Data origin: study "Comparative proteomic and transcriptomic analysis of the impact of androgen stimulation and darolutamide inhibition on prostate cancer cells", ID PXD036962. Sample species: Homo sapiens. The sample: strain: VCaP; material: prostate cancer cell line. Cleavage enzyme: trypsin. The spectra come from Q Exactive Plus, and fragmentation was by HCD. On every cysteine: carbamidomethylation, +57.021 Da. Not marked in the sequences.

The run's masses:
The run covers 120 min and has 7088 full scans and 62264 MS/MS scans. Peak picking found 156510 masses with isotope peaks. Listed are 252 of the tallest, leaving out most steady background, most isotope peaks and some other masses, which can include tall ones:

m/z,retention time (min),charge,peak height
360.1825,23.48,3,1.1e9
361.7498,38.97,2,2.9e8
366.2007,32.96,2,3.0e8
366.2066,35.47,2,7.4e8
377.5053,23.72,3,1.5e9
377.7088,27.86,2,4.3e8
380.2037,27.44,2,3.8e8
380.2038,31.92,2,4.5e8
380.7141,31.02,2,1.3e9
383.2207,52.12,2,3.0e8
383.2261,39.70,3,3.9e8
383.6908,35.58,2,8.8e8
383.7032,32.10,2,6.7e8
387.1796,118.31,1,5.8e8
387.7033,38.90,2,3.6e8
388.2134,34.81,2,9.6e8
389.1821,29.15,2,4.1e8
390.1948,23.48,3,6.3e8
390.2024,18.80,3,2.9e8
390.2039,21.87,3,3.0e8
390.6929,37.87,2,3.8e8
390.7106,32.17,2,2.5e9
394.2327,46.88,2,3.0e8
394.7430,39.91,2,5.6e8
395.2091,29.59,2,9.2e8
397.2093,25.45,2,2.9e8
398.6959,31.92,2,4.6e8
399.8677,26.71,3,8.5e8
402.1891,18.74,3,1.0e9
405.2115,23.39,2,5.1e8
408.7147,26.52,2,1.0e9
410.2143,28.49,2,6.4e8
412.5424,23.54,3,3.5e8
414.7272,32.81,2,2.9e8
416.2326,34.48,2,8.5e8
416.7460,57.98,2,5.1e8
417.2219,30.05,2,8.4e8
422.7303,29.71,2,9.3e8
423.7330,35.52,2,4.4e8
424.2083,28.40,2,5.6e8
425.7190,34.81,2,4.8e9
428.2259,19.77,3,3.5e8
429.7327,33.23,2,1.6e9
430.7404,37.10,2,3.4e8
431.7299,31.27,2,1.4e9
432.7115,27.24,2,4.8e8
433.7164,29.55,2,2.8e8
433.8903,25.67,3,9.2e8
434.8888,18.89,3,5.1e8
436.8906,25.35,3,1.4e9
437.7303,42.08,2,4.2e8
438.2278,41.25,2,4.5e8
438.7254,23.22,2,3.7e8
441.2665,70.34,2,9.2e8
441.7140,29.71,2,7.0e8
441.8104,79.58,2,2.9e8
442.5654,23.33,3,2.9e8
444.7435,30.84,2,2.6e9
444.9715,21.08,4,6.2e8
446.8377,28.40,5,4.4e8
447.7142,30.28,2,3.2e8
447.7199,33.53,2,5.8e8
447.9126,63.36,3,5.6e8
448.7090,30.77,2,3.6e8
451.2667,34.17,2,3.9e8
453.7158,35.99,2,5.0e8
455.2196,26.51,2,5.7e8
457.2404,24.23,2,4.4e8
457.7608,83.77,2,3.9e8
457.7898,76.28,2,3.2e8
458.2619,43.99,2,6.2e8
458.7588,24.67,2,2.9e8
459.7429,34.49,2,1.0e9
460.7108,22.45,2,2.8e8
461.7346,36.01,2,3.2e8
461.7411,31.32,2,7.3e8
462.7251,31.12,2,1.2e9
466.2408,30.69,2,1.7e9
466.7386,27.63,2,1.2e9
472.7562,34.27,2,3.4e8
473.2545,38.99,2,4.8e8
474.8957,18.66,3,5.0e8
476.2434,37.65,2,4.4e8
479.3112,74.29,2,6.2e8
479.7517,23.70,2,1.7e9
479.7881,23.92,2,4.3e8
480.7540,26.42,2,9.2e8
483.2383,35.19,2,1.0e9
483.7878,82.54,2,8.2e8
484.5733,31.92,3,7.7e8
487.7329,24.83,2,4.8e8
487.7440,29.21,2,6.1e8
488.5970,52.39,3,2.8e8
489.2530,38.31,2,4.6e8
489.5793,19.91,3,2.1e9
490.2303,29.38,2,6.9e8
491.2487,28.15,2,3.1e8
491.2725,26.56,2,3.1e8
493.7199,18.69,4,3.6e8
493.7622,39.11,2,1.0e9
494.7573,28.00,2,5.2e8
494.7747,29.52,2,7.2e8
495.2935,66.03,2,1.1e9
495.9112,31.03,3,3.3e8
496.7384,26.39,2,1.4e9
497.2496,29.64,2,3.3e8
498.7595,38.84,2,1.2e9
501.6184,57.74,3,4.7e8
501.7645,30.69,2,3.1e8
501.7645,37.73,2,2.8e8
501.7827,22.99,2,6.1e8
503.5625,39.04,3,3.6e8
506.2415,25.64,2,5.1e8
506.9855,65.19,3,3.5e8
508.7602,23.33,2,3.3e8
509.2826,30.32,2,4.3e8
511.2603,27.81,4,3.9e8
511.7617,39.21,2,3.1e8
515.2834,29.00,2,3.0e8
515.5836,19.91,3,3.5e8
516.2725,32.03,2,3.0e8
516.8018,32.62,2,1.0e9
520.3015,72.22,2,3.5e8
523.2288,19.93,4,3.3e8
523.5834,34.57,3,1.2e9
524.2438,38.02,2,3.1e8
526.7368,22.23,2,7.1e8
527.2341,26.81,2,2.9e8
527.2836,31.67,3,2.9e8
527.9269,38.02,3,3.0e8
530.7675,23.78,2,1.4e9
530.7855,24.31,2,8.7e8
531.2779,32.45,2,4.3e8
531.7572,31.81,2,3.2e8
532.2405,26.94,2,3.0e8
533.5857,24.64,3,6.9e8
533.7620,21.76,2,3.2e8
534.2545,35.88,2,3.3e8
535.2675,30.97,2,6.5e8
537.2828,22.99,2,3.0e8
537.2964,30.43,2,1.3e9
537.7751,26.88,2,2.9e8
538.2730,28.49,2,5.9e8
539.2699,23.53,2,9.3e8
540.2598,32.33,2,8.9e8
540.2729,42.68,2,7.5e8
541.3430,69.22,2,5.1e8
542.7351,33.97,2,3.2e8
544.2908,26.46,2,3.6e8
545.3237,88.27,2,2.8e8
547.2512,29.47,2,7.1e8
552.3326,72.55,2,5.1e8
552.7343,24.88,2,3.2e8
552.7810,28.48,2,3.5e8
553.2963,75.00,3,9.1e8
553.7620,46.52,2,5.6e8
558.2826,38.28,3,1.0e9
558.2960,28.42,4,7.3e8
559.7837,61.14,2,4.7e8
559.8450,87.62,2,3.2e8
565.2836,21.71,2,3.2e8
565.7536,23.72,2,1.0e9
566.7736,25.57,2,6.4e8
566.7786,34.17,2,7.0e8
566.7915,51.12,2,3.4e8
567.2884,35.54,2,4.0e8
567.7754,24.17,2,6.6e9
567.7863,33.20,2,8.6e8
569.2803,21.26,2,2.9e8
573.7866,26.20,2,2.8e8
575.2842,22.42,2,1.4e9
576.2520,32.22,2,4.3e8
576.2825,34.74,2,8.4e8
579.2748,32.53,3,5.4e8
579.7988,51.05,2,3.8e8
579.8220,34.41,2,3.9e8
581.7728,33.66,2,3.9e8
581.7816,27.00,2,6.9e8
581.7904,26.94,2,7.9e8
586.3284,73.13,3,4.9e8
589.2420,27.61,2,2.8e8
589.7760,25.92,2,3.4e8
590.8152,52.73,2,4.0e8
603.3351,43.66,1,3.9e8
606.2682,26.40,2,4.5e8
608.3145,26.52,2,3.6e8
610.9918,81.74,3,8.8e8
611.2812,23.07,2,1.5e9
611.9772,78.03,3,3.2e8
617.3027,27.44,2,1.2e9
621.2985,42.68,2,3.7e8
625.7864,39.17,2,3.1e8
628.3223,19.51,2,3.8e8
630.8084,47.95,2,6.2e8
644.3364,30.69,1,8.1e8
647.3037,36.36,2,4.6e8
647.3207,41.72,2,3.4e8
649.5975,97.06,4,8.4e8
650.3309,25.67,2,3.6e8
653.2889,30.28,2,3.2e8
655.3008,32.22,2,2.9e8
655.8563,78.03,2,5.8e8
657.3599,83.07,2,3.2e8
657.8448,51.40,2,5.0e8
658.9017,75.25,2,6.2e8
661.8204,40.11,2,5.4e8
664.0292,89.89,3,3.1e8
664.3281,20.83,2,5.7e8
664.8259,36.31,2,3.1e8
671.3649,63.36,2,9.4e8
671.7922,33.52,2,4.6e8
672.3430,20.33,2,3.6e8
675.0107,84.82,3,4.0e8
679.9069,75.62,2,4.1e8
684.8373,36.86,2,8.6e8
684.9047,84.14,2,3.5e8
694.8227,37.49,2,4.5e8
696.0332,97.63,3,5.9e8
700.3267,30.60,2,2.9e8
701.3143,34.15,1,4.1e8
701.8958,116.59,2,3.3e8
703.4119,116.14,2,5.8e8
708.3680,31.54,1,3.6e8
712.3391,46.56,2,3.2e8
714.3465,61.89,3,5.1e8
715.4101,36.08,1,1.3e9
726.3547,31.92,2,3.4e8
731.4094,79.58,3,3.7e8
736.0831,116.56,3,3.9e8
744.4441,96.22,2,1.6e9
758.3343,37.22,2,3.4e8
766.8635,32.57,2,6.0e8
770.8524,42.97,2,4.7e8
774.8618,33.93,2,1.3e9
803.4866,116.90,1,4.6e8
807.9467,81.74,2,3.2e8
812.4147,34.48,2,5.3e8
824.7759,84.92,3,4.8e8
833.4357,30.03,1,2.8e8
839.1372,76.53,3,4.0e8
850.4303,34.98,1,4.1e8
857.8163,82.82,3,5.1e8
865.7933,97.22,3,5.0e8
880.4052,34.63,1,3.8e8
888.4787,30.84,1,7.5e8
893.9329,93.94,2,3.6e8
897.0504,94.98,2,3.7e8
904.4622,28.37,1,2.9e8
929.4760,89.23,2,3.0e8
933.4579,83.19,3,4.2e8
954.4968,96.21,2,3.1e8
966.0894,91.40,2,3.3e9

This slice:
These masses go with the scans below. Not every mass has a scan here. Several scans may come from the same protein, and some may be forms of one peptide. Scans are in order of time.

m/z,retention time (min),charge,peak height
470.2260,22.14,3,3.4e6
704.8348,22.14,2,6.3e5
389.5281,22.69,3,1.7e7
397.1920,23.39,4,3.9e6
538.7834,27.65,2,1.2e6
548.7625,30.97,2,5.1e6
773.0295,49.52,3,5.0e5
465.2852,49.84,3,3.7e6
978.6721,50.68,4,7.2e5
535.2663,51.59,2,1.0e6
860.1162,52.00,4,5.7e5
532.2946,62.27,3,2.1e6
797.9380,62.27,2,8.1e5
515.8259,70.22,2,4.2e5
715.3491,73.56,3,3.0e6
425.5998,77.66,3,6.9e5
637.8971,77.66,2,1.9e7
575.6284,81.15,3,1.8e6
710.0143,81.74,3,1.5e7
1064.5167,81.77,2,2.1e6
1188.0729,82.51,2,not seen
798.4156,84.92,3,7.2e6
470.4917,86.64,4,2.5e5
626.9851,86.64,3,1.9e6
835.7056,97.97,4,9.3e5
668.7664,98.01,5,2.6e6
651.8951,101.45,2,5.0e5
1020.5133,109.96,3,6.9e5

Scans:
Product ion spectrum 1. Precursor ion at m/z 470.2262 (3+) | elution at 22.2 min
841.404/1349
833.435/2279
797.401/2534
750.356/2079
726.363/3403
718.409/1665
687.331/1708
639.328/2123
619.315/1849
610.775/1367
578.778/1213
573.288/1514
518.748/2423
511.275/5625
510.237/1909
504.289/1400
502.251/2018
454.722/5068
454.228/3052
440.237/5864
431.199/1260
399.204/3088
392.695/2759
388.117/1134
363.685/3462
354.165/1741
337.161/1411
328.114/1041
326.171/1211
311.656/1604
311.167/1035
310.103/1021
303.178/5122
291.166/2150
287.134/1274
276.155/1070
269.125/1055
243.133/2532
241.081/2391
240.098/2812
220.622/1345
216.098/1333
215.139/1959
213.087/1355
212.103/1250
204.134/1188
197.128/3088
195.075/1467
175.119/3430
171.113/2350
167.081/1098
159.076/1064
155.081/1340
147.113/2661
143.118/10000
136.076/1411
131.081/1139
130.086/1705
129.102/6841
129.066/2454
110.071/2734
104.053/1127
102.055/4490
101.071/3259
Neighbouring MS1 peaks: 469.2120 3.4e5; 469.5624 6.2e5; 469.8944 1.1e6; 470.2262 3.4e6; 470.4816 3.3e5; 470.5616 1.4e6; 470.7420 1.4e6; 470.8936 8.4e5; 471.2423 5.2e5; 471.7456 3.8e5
Peak labels: 147.11 = y1, 204.13 = y2, 291.17 = y3, 718.41 = y7, 833.44 = y8, 171.11 = b2, 129.10 = y1-18, 130.09 = y1-17, 610.78 = y11-18^2, 143.12 = a2, 102.06 = Imm-E, 104.05 = Imm-M
Likeliest peptide: AVEEM[+15.9949]N[+0.9840]GKEISGK
Est. probability: 85%
Alternative assignments: anything else 15%
Source protein: Polyadenylate-binding protein 4 (PABPC4, Q13310)

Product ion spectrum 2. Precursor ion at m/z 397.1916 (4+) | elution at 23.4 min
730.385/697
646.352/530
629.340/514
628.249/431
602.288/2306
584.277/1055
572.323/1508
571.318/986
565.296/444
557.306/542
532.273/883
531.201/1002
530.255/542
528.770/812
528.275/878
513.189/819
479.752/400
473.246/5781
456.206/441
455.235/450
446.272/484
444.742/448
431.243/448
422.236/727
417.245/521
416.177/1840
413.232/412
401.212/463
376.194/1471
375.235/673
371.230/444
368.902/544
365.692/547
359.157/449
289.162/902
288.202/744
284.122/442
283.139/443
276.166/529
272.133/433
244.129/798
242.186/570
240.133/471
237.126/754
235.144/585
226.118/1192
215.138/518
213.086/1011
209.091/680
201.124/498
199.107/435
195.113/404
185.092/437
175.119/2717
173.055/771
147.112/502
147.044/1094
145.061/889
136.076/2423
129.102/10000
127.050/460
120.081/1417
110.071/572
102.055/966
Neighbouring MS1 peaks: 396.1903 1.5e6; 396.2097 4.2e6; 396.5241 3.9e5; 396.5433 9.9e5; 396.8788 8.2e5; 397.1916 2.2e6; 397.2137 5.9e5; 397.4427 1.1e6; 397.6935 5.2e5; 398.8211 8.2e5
Peak labels: 175.12 = y1, 289.16 = y2, 376.19 = y3, 473.25 = y4, 237.13 = y4^2, 602.29 = y5, 730.39 = y6, 365.69 = y6^2, 244.13 = y6^3, 422.24 = y7^2, 479.75 = y8^2, 528.28 = y9^2, 173.06 = b2, 416.18 = b4, 531.20 = b5, 628.25 = b6, 272.13 = y2-17, 455.24 = y4-18, 584.28 = y5-18, 413.23 = y7-18^2, 513.19 = b5-18, 145.06 = a2, 185.09 = PS internal, 213.09 = DP internal, 242.19 = LK internal, 359.16 = DKD internal, 371.23 = LKE internal, 456.21 = DKDP internal, 102.06 = Imm-E
Likeliest peptide: N[+0.9840]GDKDPDLKEPSNR
Est. probability: 95%
Alternative assignments: none in contention
Source protein: AT-rich interactive domain-containing protein 4B (ARID4B, Q4LE39)

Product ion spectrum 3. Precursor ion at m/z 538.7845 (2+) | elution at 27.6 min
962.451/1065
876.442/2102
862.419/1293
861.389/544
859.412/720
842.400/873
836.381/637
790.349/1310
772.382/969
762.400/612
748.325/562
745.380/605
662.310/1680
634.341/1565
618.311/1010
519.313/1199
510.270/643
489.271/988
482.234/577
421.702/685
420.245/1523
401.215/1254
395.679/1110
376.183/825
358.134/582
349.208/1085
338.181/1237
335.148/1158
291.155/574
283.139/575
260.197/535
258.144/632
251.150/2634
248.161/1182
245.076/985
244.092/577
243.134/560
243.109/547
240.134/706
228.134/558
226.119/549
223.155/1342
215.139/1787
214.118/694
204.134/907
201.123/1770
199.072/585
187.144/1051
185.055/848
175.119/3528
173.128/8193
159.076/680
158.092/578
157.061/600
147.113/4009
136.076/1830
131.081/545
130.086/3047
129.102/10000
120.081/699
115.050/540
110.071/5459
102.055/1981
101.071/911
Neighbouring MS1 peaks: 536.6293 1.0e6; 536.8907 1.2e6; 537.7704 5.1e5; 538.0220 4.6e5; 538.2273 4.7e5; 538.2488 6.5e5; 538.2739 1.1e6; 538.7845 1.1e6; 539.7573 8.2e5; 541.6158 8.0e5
Peak labels: 147.11 = y1, 248.16 = y2, 349.21 = y3, 420.25 = y4, 519.31 = y5, 634.34 = y6, 762.40 = y7, 876.44 = y8, 201.12 = b2, 129.10 = y1-18, 130.09 = y1-17, 859.41 = y8-17, 173.13 = a2, 358.13 = NQD internal, 101.07 = Imm-Q
Likeliest peptide: SLNQDVATTK
Est. probability: 99%
Alternative assignments: none in contention
Source protein: Serine/threonine-protein kinase WNK3 (WNK3, Q9BYP7)

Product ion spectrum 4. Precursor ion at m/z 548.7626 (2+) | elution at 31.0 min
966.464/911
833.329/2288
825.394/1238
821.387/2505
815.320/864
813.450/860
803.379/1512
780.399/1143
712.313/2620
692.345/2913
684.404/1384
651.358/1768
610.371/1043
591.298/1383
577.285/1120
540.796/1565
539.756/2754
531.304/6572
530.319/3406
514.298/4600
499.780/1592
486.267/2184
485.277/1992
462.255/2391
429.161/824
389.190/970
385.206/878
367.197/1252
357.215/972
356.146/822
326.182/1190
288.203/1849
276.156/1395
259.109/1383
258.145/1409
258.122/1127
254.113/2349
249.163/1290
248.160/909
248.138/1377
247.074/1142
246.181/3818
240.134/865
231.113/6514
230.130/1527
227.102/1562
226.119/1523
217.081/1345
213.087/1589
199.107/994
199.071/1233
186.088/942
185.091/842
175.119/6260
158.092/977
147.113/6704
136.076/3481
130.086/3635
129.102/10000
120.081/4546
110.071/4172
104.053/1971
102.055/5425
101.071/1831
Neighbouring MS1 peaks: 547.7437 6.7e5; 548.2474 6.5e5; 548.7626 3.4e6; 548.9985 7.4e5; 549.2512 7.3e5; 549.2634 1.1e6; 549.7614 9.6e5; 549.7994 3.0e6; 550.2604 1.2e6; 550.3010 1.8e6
Peak labels: 147.11 = y1, 246.18 = y2, 462.26 = y4, 591.30 = y5, 692.35 = y6, 821.39 = y7, 129.10 = y1-18, 130.09 = y1-17, 357.22 = y3-18, 803.38 = y7-18, 258.12 = b2-18, 259.11 = b2-17, 833.33 = b7-18, 101.07 = a1, 248.14 = a2, 539.76 = prec-18^2, 102.06 = Imm-E, 120.08 = Imm-F
Likeliest peptide: QFETESEVK
Est. probability: 99%
Alternative assignments: none in contention
Source protein: Unconventional myosin-Vc (MYO5C, Q9NQX4)
Apparently also in the isolation window: MDAEHPELR (2+), giving 175.12 = y1, 247.07 = b2, 288.20 = y2, 514.30 = y4, 651.36 = y5, 780.40 = y6, 966.46 = y8

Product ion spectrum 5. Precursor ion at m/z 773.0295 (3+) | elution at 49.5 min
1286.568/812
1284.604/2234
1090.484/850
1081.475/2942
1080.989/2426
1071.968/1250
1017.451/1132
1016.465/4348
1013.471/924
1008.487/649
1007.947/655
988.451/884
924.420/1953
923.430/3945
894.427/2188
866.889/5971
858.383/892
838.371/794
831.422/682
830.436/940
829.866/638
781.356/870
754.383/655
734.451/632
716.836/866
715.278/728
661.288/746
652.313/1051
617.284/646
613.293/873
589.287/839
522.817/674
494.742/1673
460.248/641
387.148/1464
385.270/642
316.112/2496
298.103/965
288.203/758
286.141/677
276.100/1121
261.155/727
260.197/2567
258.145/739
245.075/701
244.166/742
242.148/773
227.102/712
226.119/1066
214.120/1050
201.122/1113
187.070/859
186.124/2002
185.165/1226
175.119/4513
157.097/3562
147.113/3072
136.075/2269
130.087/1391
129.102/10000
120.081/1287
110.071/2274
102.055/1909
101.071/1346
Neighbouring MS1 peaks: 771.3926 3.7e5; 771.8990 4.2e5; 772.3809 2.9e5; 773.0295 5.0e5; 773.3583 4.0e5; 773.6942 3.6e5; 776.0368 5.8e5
Peak labels: 175.12 = y1, 460.25 = y4, 589.29 = y5, 494.74 = y8^2, 652.31 = y11^2, 716.84 = y12^2, 781.36 = y13^2, 838.37 = y14^2, 866.89 = y15^2, 923.43 = y16^2, 1016.47 = y18^2, 1080.99 = y19^2, 157.10 = b2, 286.14 = b3, 1071.97 = b20^2, 829.87 = y14-17^2, 858.38 = y15-17^2, 1007.95 = y18-17^2, 129.10 = a2, 258.15 = a3, 187.07 = EG internal, 201.12 = SL internal, 298.10 = EGE-18 internal, 316.11 = EGE internal, 102.06 = Imm-E
Likeliest peptide: GVEGELGNEESLDRNEEGLDR
Est. probability: 90%
Alternative assignments: none in contention
Source protein: A-kinase anchor protein 1, mitochondrial (AKAP1, Q92667)

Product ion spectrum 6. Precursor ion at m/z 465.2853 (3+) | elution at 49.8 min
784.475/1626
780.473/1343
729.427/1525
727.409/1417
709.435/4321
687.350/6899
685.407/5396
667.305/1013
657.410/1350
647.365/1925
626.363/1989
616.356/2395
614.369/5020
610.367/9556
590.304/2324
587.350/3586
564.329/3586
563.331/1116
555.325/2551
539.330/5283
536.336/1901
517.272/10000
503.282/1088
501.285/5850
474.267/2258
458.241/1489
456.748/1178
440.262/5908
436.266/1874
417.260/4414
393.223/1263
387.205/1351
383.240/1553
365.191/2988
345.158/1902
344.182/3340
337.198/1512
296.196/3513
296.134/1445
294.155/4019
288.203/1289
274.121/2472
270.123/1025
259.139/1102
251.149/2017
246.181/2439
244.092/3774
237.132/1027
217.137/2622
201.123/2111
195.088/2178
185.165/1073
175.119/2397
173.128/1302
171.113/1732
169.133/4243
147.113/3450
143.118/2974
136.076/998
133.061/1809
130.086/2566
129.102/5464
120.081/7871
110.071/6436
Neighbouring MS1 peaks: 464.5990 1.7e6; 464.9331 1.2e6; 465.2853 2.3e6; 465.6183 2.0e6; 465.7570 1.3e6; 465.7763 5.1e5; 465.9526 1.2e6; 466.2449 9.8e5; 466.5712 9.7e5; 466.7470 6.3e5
Peak labels: 147.11 = y1, 246.18 = y2, 383.24 = y3, 440.26 = y4, 539.33 = y5, 610.37 = y6, 709.44 = y7, 780.47 = y8, 501.29 = b4, 251.15 = b4^2, 614.37 = b5, 685.41 = b6, 784.48 = b7, 129.10 = y1-18, 130.09 = y1-17, 657.41 = a6, 294.16 = VGH internal, 345.16 = CLA internal, 365.19 = AVGH internal, 387.21 = LCL internal, 393.22 = VGHV internal, 458.24 = LCLA internal, 110.07 = Imm-H
Likeliest peptide: KVLCLAVAVGHVK
Est. probability: 99%
Alternative assignments: none in contention
Source protein: Large ribosomal subunit protein uL1 (RPL10A, P62906)
Apparently also in the isolation window: RLFFTTASAHLK (3+), giving 417.26 = b3, 555.33 = y5, 564.33 = b4, 626.36 = y6, 727.41 = y7

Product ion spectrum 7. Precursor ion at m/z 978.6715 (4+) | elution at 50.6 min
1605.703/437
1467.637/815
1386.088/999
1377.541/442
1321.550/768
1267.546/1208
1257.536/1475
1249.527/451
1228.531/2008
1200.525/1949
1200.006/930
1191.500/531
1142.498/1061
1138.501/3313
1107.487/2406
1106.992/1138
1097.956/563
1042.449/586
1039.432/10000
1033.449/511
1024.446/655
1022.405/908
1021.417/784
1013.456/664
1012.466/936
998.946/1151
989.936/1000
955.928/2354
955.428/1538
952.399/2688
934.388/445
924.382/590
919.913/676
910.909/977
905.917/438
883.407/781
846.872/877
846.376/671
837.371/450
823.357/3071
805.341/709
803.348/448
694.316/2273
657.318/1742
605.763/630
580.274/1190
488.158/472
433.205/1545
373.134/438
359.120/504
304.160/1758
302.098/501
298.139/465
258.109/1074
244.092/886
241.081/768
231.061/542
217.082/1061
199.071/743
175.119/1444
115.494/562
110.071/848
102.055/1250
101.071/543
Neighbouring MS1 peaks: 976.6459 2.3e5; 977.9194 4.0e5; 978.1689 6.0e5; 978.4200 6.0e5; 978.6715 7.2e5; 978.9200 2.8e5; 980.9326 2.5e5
Peak labels: 175.12 = y1, 304.16 = y2, 433.21 = y3, 580.27 = y4, 694.32 = y5, 823.36 = y6, 952.40 = y7, 1039.43 = y8, 1138.50 = y9, 1267.55 = y10, 657.32 = b5, 883.41 = b7, 1012.47 = b8, 1228.53 = b10, 1467.64 = b13, 846.38 = b15^2, 919.91 = b16^2, 955.43 = b17^2, 998.95 = b18^2, 1042.45 = b19^2, 1106.99 = b20^2, 1142.50 = b21^2, 1200.01 = b22^2, 1257.54 = b23^2, 1321.55 = b24^2, 1386.09 = b25^2, 924.38 = b25^3, 805.34 = y6-18, 934.39 = y7-18, 1021.42 = y8-18, 1022.41 = y8-17, 1249.53 = y10-18, 605.76 = b10-18^2, 837.37 = b15-18^2, 910.91 = b16-18^2, 989.94 = b18-18^2, 1033.45 = b19-18^2, 1191.50 = b22-17^2, 1377.54 = b25-17^2, 199.07 = ES-18 internal, 217.08 = ES internal, 231.06 = DD internal, 244.09 = DQ internal, 258.11 = QE internal, 298.14 = EPA internal, 302.10 = ADD internal, 359.12 = DDQ internal, 373.13 = DQE internal, 488.16 = DDQE internal, 101.07 = Imm-Q, 102.06 = Imm-E, 110.07 = Imm-H, 846.87 = b15^2 13C, 955.93 = b17^2 13C, 1107.49 = b20^2 13C
Likeliest peptide: LREEEPEESEPAAHSFASSEADDQEVSEENFEER picked at isotope +3
Est. probability: 99%
Alternative assignments: none in contention
Source protein: Myelin transcription factor 1 (MYT1, Q01538)

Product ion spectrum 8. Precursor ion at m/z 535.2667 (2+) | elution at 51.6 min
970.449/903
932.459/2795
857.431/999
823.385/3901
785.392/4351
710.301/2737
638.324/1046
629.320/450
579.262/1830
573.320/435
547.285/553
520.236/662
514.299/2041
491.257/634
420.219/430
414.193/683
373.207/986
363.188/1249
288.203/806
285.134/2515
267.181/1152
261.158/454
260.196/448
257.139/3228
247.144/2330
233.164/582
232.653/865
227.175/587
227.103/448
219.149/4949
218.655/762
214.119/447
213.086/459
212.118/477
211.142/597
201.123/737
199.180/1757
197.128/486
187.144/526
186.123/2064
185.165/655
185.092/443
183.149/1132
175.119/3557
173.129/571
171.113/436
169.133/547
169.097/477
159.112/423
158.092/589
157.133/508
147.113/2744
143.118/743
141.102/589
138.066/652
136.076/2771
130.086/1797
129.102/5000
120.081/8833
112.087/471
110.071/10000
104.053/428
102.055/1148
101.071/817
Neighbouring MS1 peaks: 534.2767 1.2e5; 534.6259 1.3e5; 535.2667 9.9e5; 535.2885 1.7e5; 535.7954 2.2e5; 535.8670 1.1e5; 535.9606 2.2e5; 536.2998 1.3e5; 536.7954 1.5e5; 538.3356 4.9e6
Peak labels: 147.11 = y1, 363.19 = y3, 579.26 = y5, 710.30 = y6, 823.39 = y7, 970.45 = y8, 247.14 = b2, 129.10 = y1-18, 130.09 = y1-17, 219.15 = a2, 102.06 = Imm-E, 104.05 = Imm-M, 120.08 = Imm-F
Likeliest peptide: VFLMSESEK
Est. probability: 90%
Alternative assignments: HFFTSFGAR 5%
Another sequence also explains some of the peaks.

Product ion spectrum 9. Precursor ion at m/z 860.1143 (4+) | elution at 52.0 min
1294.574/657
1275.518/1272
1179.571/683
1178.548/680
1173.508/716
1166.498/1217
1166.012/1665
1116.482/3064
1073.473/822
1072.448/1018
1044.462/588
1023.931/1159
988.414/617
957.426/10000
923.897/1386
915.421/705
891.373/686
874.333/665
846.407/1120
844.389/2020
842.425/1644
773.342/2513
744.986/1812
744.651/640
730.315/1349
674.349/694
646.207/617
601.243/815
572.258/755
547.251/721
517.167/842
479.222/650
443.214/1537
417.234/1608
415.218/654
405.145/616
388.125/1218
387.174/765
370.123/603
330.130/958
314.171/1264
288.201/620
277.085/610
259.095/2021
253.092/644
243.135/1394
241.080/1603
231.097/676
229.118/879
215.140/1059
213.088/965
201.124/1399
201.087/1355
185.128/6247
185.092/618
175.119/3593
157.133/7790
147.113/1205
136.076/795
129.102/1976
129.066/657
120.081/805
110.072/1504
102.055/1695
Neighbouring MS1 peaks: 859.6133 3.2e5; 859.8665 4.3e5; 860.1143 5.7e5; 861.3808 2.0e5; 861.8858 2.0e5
Peak labels: 175.12 = y1, 547.25 = y4, 773.34 = y6, 387.17 = y6^2, 957.43 = y8, 479.22 = y8^2, 1072.45 = y9, 923.90 = y15^2, 988.41 = y16^2, 1023.93 = y17^2, 1116.48 = y19^2, 744.65 = y19^3, 1166.01 = y20^2, 1294.57 = y22^2, 185.13 = b2, 314.17 = b3, 443.21 = b4, 572.26 = b5, 330.13 = y5-17^2, 1173.51 = b20-18^2, 157.13 = a2, 415.22 = a4, 185.09 = PS internal, 201.09 = AE internal, 213.09 = DP internal, 215.14 = LE-28 internal, 231.10 = EE-28 internal, 241.08 = EE-18 internal, 243.14 = LE internal, 253.09 = HD internal, 259.10 = EE internal, 277.09 = EM[+15.9949] internal, 405.15 = M[+15.9949]EQ internal, 102.06 = Imm-E, 110.07 = Imm-H, 744.99 = y19^3 13C
Likeliest peptide: ALEEEEM[+15.9949]EQVGQAEHLEEEHDPSPEEQDR picked at isotope +2
Est. probability: 85%
Alternative assignments: ALEEEEM[+15.9949]EQ[+0.9840]VGQAEHLEEEHDPSPEEQDR picked at isotope +1 15%
Deamidation and a 13C precursor both add about 1 Da.
Source protein: Golgi integral membrane protein 4 (GOLIM4, O00461)

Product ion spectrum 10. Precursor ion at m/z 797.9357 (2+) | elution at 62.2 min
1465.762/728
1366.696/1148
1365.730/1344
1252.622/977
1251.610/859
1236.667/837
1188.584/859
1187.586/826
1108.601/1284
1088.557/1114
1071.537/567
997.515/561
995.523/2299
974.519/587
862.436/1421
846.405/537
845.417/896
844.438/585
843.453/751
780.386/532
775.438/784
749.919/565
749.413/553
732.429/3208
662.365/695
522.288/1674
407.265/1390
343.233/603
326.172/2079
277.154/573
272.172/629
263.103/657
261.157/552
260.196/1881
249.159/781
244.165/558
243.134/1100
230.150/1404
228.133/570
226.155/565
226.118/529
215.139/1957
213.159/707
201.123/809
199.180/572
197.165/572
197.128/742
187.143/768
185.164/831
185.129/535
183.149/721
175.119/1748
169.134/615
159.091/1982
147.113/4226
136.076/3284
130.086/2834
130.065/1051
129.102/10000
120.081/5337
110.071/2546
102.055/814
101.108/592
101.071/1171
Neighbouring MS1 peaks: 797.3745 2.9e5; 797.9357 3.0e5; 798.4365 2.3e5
Peak labels: 175.12 = y1, 272.17 = y2, 662.37 = y6, 775.44 = y7, 995.52 = y9, 1108.60 = y10, 1236.67 = y11, 1365.73 = y12, 230.15 = b2, 101.07 = Imm-Q, 101.11 = Imm-K, 102.06 = Imm-E, 120.08 = Imm-F, 136.08 = Imm-Y
Likeliest peptide: TKEQLGYIVFSGPR
Est. probability: 98%
Alternative assignments: none in contention
Source protein: Insulin-degrading enzyme (IDE, P14735)
Apparently also in the isolation window: KTLYNNQPIDFLK (2+), giving 147.11 = y1, 260.20 = y2, 343.23 = b3, 407.27 = y3, 522.29 = y4, 732.43 = y6, 862.44 = b7, 1465.76 = y12

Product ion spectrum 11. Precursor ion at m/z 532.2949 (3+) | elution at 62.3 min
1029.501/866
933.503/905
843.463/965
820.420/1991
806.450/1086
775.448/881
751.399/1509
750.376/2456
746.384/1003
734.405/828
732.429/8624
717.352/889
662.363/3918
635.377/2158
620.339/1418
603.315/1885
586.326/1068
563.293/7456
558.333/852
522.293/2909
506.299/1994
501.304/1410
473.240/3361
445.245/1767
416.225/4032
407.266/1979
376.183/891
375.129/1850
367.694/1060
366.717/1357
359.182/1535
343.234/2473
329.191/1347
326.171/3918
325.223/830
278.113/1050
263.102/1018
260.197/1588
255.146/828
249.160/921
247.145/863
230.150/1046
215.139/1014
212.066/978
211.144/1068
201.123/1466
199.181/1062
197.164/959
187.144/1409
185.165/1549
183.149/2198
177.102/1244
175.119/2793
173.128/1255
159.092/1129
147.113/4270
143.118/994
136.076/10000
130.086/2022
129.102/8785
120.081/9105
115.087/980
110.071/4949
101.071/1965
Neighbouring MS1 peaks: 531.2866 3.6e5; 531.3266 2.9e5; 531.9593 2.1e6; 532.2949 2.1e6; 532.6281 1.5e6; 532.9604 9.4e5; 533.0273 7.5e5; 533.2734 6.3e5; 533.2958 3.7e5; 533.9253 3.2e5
Same neutral mass as scan 10, in a different charge state and at about the same time. Shared peaks include that scan's b2, y1, y6 and y7.
Peak labels: 175.12 = y1, 329.19 = y3, 416.23 = y4, 563.29 = y5, 662.36 = y6, 775.45 = y7, 230.15 = b2, 820.42 = b7, 933.50 = b8, 255.15 = y2-17, 101.07 = Imm-Q, 120.08 = Imm-F, 136.08 = Imm-Y
Likeliest peptide: TKEQLGYIVFSGPR
Est. probability: 90%
Alternative assignments: none in contention
Source protein: Insulin-degrading enzyme (IDE, P14735)
Apparently also in the isolation window: KTLYNNQPIDFLK (3+), giving 147.11 = y1, 260.20 = y2, 343.23 = b3, 407.27 = y3, 506.30 = b4, 522.29 = y4, 620.34 = b5, 635.38 = y5, 732.43 = y6

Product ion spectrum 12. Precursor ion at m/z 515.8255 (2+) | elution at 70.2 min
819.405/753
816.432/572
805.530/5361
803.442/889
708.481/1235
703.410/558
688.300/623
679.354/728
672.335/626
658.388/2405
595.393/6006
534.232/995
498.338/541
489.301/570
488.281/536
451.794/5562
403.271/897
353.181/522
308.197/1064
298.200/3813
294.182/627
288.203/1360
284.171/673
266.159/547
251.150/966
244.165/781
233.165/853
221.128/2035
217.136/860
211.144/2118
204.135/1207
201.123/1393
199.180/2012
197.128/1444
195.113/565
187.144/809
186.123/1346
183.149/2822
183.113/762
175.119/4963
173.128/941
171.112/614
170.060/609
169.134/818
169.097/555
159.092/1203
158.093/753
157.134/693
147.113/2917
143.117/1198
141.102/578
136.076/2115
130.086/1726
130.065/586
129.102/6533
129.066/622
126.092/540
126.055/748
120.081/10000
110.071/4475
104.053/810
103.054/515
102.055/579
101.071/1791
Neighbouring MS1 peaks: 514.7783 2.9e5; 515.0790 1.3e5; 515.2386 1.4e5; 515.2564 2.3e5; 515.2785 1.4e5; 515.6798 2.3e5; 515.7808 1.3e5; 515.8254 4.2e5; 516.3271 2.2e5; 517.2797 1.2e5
Peak labels: 175.12 = y1, 288.20 = y2, 498.34 = y4, 595.39 = y5, 298.20 = y5^2, 708.48 = y6, 805.53 = y7, 403.27 = y7^2, 451.79 = y8^2, 129.07 = b2, 158.09 = y1-17, 101.07 = a2, 308.20 = PPL internal
Likeliest peptide: GAPPLPPILR
Est. probability: 99%
Alternative assignments: none in contention
Source protein: WAS/WASL-interacting protein family member 2 (WIPF2, Q8TF74)

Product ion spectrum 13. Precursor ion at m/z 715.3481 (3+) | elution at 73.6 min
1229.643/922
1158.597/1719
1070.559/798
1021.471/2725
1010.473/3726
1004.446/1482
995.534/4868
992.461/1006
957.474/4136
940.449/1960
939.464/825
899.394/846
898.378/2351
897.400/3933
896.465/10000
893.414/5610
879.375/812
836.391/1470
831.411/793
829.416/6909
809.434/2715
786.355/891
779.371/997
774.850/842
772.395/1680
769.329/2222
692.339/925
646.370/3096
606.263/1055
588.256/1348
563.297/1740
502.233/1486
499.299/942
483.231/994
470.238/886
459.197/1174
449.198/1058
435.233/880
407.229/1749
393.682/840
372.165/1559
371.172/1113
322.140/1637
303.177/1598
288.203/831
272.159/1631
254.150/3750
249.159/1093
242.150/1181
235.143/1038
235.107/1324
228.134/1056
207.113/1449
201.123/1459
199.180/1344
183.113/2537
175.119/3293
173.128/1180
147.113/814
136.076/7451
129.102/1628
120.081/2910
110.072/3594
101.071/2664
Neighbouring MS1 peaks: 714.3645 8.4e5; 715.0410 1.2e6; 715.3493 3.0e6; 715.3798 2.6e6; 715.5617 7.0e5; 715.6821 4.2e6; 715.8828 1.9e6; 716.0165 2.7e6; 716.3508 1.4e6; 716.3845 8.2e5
Peak labels: 175.12 = y1, 288.20 = y2, 435.23 = y3, 563.30 = y4, 692.34 = y5, 779.37 = y6, 836.39 = y7, 893.41 = y8, 1021.47 = y9, 235.11 = b2, 372.17 = b3, 459.20 = b4, 606.26 = b5, 769.33 = b6, 449.20 = b7^2, 1010.47 = b8, 499.30 = y4-64, 772.40 = y7-64, 829.42 = y8-64, 957.47 = y9-64, 1004.45 = y9-17, 502.23 = y9-18^2, 1070.56 = y10-64, 588.26 = b5-18, 879.38 = b7-18, 992.46 = b8-18, 207.11 = a2, 242.15 = QL internal, 101.07 = Imm-Q, 110.07 = Imm-H, 120.08 = Imm-F, 136.08 = Imm-Y
Likeliest peptide: SFHSFYQLLQGGSEQM[+15.9949]LR
Est. probability: 99%
Alternative assignments: none in contention
Source protein: Unconventional myosin-Id (MYO1D, O94832)
Apparently also in the isolation window: LSAYVSYGGLLMR (2+), giving 201.12 = b2, 272.16 = b3, 646.37 = y6, 809.43 = y7, 896.47 = y8, 995.53 = y9, 1158.60 = y10

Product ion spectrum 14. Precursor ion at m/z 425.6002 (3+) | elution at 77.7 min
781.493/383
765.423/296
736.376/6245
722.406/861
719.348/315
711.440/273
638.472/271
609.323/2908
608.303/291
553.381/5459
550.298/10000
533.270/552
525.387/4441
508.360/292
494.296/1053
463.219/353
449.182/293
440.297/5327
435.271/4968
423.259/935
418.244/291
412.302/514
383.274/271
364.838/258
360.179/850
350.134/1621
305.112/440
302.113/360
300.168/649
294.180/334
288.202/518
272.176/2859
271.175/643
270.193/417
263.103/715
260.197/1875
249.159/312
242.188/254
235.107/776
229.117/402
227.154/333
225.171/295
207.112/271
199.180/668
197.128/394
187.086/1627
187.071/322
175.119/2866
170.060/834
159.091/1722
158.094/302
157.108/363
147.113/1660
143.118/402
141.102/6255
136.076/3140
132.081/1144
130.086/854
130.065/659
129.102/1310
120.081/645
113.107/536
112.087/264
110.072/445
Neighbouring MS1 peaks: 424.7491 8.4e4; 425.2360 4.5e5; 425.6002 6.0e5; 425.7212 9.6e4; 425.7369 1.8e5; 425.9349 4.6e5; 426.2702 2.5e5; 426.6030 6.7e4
Peak labels: 147.11 = y1, 260.20 = y2, 423.26 = y3, 494.30 = y4, 609.32 = y5, 722.41 = y6, 418.24 = y7^2, 270.19 = b2, 383.27 = b3, 440.30 = b4, 553.38 = b5, 781.49 = b7, 129.10 = y1-18, 130.09 = y1-17, 242.19 = y2-18, 412.30 = a4, 525.39 = a5, 350.13 = DAY internal, 463.22 = LDAY internal, 112.09 = Imm-R-17, 136.08 = Imm-Y
Likeliest peptide: RILGLLDAYLK
Est. probability: 99%
Alternative assignments: none in contention
Source protein: Elongation factor 1-gamma (EEF1G, P26641)

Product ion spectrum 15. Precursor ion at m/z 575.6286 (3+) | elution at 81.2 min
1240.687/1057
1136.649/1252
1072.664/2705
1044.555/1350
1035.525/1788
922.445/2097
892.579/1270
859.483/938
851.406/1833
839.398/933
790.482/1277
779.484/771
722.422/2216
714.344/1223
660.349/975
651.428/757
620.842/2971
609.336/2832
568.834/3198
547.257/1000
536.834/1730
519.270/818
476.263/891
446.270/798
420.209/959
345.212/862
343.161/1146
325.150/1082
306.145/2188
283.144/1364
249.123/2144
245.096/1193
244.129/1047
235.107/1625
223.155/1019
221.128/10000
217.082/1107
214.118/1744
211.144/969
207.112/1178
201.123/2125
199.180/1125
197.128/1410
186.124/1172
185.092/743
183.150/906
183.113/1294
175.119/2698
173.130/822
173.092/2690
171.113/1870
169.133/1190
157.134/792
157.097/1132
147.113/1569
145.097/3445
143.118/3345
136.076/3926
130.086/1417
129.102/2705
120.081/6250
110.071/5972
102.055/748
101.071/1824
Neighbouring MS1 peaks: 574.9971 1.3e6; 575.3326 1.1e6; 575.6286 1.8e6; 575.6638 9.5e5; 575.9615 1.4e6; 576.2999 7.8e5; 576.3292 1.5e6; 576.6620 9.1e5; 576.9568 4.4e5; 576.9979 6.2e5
Peak labels: 147.11 = y1, 714.34 = y5, 851.41 = y6, 922.45 = y7, 1035.53 = y8, 249.12 = b2, 129.10 = y1-18, 130.09 = y1-17, 221.13 = a2, 325.15 = EVN-18 internal, 343.16 = EVN internal, 102.06 = Imm-E, 110.07 = Imm-H, 120.08 = Imm-F
Likeliest peptide: TFEVNVLAHFW[+31.9898]TTK
Est. probability: 35%
Alternative assignments: anything else 65%
Source protein: Estradiol 17-beta-dehydrogenase 11 (HSD17B11, Q8NBQ5), if the peptide is right

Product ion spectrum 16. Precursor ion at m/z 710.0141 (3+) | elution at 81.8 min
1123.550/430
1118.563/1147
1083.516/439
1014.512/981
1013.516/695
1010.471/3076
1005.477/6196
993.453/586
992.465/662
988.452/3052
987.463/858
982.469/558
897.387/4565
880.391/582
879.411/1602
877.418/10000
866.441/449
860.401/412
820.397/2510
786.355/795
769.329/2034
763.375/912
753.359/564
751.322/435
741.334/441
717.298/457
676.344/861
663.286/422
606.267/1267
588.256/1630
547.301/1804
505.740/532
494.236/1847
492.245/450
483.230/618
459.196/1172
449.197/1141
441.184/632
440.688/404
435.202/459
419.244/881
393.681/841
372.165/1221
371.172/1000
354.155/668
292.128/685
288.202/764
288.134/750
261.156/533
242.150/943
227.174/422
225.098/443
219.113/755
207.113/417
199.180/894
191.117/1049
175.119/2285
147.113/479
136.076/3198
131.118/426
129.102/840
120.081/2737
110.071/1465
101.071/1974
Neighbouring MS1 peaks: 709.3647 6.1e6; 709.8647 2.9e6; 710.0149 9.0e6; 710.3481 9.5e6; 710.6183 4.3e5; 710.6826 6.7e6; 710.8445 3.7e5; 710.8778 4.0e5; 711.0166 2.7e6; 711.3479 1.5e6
Compared with scan 13, the neutral mass is about 16.00 Da lighter. Shared peaks include scan 13's b3, b4, b5, b6, b7^2, b8, y1 and y2. Moved by the same mass: that scan's y4 to 547.30, y5 to 676.34, y6 to 763.38, y7 to 820.40, y8 to 877.42.
Peak labels: 175.12 = y1, 288.20 = y2, 419.24 = y3, 547.30 = y4, 676.34 = y5, 763.38 = y6, 820.40 = y7, 877.42 = y8, 1005.48 = y9, 1118.56 = y10, 372.17 = b3, 459.20 = b4, 606.27 = b5, 769.33 = b6, 897.39 = b7, 449.20 = b7^2, 1010.47 = b8, 505.74 = b8^2, 1123.55 = b9, 987.46 = y9-18, 988.45 = y9-17, 494.24 = y9-18^2, 354.16 = b3-18, 441.18 = b4-18, 588.26 = b5-18, 751.32 = b6-18, 440.69 = b7-17^2, 992.47 = b8-18, 993.45 = b8-17, 207.11 = a2, 741.33 = a6, 199.18 = LL-28 internal, 225.10 = HS internal, 227.17 = LL internal, 242.15 = QL internal, 292.13 = YQ internal, 101.07 = Imm-Q, 110.07 = Imm-H, 120.08 = Imm-F, 136.08 = Imm-Y
Likeliest peptide: SFHSFYQLLQGGSEQMLR
Est. probability: 99%
Alternative assignments: none in contention
Source protein: Unconventional myosin-Id (MYO1D, O94832)

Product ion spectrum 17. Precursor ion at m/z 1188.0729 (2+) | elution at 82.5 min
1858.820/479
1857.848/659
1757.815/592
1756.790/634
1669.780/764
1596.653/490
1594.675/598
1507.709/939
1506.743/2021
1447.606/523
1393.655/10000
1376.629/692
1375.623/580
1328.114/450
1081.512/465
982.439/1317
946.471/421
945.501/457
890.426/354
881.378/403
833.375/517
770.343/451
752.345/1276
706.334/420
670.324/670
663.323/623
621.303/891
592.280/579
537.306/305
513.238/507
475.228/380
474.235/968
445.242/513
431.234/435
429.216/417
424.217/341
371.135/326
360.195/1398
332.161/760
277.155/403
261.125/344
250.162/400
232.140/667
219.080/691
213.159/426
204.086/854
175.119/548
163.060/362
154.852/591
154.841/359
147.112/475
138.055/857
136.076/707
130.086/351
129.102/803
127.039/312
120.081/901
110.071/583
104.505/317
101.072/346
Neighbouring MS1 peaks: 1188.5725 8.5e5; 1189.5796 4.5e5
Peak labels: 175.12 = y1, 232.14 = y2, 474.24 = y4, 621.30 = y5, 752.35 = y6, 881.38 = y7, 982.44 = y8, 1081.51 = y9, 1393.66 = y12, 1506.74 = y13, 1669.78 = y14, 1857.85 = y16, 213.16 = b2, 360.20 = b3, 431.23 = b4, 706.33 = b7, 1375.62 = y12-18, 1376.63 = y12-17, 219.08 = M[+15.9949]A internal, 261.13 = LM[+15.9949] internal, 277.16 = YL internal, 332.16 = LM[+15.9949]A internal, 101.07 = Imm-Q, 120.08 = Imm-F, 136.08 = Imm-Y
Likeliest peptide: VLM[+15.9949]ASTSYLPSQVTEMFNQGR
Est. probability: 99%
Alternative assignments: none in contention
Source protein: WD repeat domain phosphoinositide-interacting protein 2 (WIPI2, Q9Y4P8)

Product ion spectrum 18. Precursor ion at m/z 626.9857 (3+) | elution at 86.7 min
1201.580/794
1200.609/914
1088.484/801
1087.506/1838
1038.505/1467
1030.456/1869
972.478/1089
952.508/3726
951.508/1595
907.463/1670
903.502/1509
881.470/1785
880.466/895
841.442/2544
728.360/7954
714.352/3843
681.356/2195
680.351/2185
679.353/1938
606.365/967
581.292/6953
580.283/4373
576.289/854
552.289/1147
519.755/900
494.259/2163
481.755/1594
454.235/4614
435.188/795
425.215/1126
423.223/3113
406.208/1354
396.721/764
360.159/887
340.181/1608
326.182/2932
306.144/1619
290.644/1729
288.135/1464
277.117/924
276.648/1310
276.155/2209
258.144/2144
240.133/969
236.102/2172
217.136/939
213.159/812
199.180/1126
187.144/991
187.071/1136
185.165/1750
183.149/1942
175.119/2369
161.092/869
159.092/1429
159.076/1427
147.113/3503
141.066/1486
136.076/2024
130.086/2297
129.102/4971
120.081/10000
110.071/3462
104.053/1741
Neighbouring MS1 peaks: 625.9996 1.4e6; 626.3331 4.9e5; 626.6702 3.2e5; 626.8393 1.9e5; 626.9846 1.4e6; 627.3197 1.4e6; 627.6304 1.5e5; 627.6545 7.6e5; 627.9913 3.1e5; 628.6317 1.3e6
Peak labels: 147.11 = y1, 276.16 = y2, 423.22 = y3, 494.26 = y4, 581.29 = y5, 728.36 = y6, 841.44 = y7, 972.48 = y8, 1087.51 = y9, 187.07 = b2, 580.28 = b5, 290.64 = b5^2, 679.35 = b6, 340.18 = b6^2, 396.72 = b7^2, 907.46 = b8, 454.24 = b8^2, 1038.51 = b9, 519.76 = b9^2, 129.10 = y1-18, 130.09 = y1-17, 258.14 = y2-18, 425.22 = b4-18, 159.08 = a2, 552.29 = a5, 185.17 = VL-28 internal, 213.16 = VL internal, 277.12 = FE internal, 288.14 = FSA-18 internal, 306.14 = FSA internal, 360.16 = LDM internal, 435.19 = SAFE internal, 104.05 = Imm-M, 110.07 = Imm-H, 120.08 = Imm-F
Likeliest peptide: ADKQHVLDMLFSAFEK
Est. probability: 99%
Alternative assignments: none in contention
Source protein: General transcription factor IIF subunit 2 (GTF2F2, P13984)

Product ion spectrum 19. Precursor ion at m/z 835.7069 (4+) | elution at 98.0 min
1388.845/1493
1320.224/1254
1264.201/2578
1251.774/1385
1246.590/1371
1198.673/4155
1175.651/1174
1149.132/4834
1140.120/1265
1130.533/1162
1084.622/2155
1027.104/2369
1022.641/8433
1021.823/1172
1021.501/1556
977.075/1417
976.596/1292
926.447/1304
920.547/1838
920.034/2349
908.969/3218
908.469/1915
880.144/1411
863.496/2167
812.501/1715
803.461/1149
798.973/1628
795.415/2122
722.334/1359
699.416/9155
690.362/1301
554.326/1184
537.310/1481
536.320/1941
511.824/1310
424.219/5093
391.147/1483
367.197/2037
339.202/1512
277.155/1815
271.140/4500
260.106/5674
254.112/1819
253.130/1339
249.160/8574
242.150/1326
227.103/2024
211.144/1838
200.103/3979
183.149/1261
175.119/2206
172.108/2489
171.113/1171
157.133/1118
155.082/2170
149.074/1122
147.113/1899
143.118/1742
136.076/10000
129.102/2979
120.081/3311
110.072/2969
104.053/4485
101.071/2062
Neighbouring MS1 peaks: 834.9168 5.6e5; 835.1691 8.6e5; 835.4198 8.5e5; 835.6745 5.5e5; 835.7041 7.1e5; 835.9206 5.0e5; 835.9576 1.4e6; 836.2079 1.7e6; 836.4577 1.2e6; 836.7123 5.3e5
Peak labels: 175.12 = y1, 699.42 = y6, 812.50 = y7, 1022.64 = y9, 511.82 = y9^2, 1251.77 = y11, 1388.85 = y12, 798.97 = y14^2, 863.50 = y15^2, 920.03 = y16^2, 1027.10 = y18^2, 1084.62 = y19^2, 1149.13 = y20^2, 1198.67 = y21^2, 1264.20 = y22^2, 200.10 = b2, 271.14 = b3, 554.33 = b6, 1140.12 = y20-18^2, 253.13 = b3-18, 254.11 = b3-17, 367.20 = b4-17, 424.22 = b5-17, 536.32 = b6-18, 537.31 = b6-17, 795.42 = b8-18, 926.45 = b9-18, 101.07 = a1, 172.11 = a2, 143.12 = LG-28 internal, 171.11 = LG internal, 183.15 = PL-28 internal, 211.14 = PL internal, 242.15 = QL internal, 260.11 = MQ internal, 391.15 = MQM internal, 104.05 = Imm-M, 110.07 = Imm-H
Likeliest peptide: QAALGIMQMVEDTLIEHAHTKPLLPSQLVR
Est. probability: 99%
Alternative assignments: none in contention
Source protein: Insulin-degrading enzyme (IDE, P14735)

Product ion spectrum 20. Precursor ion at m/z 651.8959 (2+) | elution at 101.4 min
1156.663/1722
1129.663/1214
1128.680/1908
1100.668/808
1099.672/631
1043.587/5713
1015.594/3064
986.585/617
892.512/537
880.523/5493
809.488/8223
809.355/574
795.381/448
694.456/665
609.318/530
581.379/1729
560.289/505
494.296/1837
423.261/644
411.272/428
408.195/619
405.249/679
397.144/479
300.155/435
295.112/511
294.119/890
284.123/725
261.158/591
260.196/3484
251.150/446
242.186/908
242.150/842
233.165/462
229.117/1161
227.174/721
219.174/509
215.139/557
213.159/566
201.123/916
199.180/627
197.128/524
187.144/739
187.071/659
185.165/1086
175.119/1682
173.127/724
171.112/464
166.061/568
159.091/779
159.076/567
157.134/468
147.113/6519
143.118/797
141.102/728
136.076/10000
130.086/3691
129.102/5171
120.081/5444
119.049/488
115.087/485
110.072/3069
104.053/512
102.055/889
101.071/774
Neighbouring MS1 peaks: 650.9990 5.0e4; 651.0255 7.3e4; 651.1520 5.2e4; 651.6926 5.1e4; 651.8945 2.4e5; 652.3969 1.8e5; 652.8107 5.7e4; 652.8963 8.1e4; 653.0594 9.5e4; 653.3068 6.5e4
Against scan 14, this peptide measures about 28.00 Da heavier. The peaks in common include that scan's y1, y2, y3, y4 and y5. Shifted by that mass: that scan's b3 to 411.27, b5 to 581.38, b7 to 809.49.
Peak labels: 147.11 = y1, 260.20 = y2, 423.26 = y3, 494.30 = y4, 609.32 = y5, 892.51 = y8, 411.27 = b3, 581.38 = b5, 694.46 = b6, 809.49 = b7, 405.25 = b7^2, 880.52 = b8, 1043.59 = b9, 1156.66 = b10, 129.10 = y1-18, 130.09 = y1-17, 242.19 = y2-18, 1100.67 = y10-18, 1015.59 = a9, 1128.68 = a10, 143.12 = LG-28 internal, 159.08 = DA-28 internal, 171.11 = LG internal, 187.07 = DA internal, 199.18 = IL-28 internal, 201.12 = LD-28 internal, 227.17 = IL internal, 229.12 = LD internal, 300.16 = LDA internal, 136.08 = Imm-Y
Likeliest peptide: [+27.9949]-RILGLLDAYLK
Est. probability: 70%
Alternative assignments: anything else 30%
Source protein: Elongation factor 1-gamma (EEF1G, P26641), if the peptide is right

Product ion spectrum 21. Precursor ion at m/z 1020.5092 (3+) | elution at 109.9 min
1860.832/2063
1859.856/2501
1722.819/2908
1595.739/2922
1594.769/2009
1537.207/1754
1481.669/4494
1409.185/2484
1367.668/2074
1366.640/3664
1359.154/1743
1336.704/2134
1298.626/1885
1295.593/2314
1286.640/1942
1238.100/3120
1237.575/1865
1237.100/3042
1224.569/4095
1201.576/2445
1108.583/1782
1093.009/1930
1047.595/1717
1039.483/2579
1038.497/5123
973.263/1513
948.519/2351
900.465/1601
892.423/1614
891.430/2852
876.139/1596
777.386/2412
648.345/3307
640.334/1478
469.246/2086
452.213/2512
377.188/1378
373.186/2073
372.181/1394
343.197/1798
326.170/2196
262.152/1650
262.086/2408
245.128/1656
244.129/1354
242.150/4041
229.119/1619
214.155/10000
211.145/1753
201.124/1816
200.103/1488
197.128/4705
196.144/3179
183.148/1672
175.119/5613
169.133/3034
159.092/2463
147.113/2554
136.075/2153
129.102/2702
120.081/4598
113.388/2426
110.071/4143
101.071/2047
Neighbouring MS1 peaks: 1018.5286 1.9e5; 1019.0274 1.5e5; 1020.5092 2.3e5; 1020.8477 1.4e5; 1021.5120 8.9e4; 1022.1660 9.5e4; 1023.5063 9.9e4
Peak labels: 175.12 = y1, 262.15 = y2, 648.35 = y5, 777.39 = y6, 891.43 = y7, 1038.50 = y8, 1224.57 = y9, 1295.59 = y10, 1366.64 = y11, 1481.67 = y12, 1594.77 = y13, 1722.82 = y14, 1859.86 = y15, 1201.58 = y20^2, 1237.10 = y21^2, 1286.64 = y22^2, 1409.19 = y25^2, 242.15 = b2, 343.20 = b3, 1336.70 = b13, 245.13 = y2-17, 326.17 = b3-17, 469.25 = b5-18, 640.33 = b7-17, 101.07 = a1, 214.16 = a2, 200.10 = AQ internal, 201.12 = LS internal, 229.12 = ID internal, 244.13 = SGV internal, 373.19 = VAMA internal, 110.07 = Imm-H, 120.08 = Imm-F, 159.09 = Imm-W
Likeliest peptide: QLTSGVAMAQVLHQIDAAWFNESWLSR picked at isotope +1
Est. probability: 99%
Alternative assignments: none in contention
Source protein: Protein Hook homolog 1 (HOOK1, Q9UJC3)

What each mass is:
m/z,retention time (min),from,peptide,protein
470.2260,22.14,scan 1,AVEEM[+15.9949]N[+0.9840]GKEISGK,PABPC4
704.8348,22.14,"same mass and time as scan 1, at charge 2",AVEEM[+15.9949]N[+0.9840]GKEISGK,PABPC4
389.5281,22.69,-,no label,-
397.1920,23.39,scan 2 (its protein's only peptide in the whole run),N[+0.9840]GDKDPDLKEPSNR,ARID4B (rests on one peptide)
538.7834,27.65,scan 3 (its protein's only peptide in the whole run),SLNQDVATTK,WNK3 (rests on one peptide)
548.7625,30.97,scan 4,QFETESEVK,MYO5C
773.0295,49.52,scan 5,GVEGELGNEESLDRNEEGLDR,AKAP1
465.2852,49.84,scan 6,KVLCLAVAVGHVK,RPL10A
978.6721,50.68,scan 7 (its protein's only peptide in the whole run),LREEEPEESEPAAHSFASSEADDQEVSEENFEER picked at isotope +3,MYT1 (rests on one peptide)
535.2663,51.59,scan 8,VFLMSESEK,-
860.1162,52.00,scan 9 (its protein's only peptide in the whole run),ALEEEEM[+15.9949]EQVGQAEHLEEEHDPSPEEQDR picked at isotope +2,GOLIM4 (rests on one peptide)
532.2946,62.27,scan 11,TKEQLGYIVFSGPR,IDE
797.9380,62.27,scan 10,TKEQLGYIVFSGPR,IDE
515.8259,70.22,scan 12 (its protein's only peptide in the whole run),GAPPLPPILR,WIPF2 (rests on one peptide)
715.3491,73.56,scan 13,SFHSFYQLLQGGSEQM[+15.9949]LR,MYO1D
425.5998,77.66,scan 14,RILGLLDAYLK,EEF1G
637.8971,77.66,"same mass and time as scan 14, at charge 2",RILGLLDAYLK,EEF1G
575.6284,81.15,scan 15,TFEVNVLAHFW[+31.9898]TTK (only a guess),"HSD17B11, if the peptide is right"
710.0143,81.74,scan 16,SFHSFYQLLQGGSEQMLR,MYO1D
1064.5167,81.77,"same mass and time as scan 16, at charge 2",SFHSFYQLLQGGSEQMLR,MYO1D
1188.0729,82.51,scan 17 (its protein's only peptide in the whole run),VLM[+15.9949]ASTSYLPSQVTEMFNQGR,WIPI2 (rests on one peptide)
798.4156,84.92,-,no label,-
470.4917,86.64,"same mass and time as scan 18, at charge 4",ADKQHVLDMLFSAFEK,GTF2F2
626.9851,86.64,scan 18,ADKQHVLDMLFSAFEK,GTF2F2
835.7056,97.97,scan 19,QAALGIMQMVEDTLIEHAHTKPLLPSQLVR,IDE
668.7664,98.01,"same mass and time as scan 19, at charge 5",QAALGIMQMVEDTLIEHAHTKPLLPSQLVR,IDE
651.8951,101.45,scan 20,[+27.9949]-RILGLLDAYLK (uncertain),"EEF1G, if the peptide is right"
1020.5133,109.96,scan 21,QLTSGVAMAQVLHQIDAAWFNESWLSR picked at isotope +1,HOOK1

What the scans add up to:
- Scans 10, 11 and 19: 2 peptides of Insulin-degrading enzyme (IDE, P14735). These scans cover residues 736-765 and 825-838 of its 1019 residues.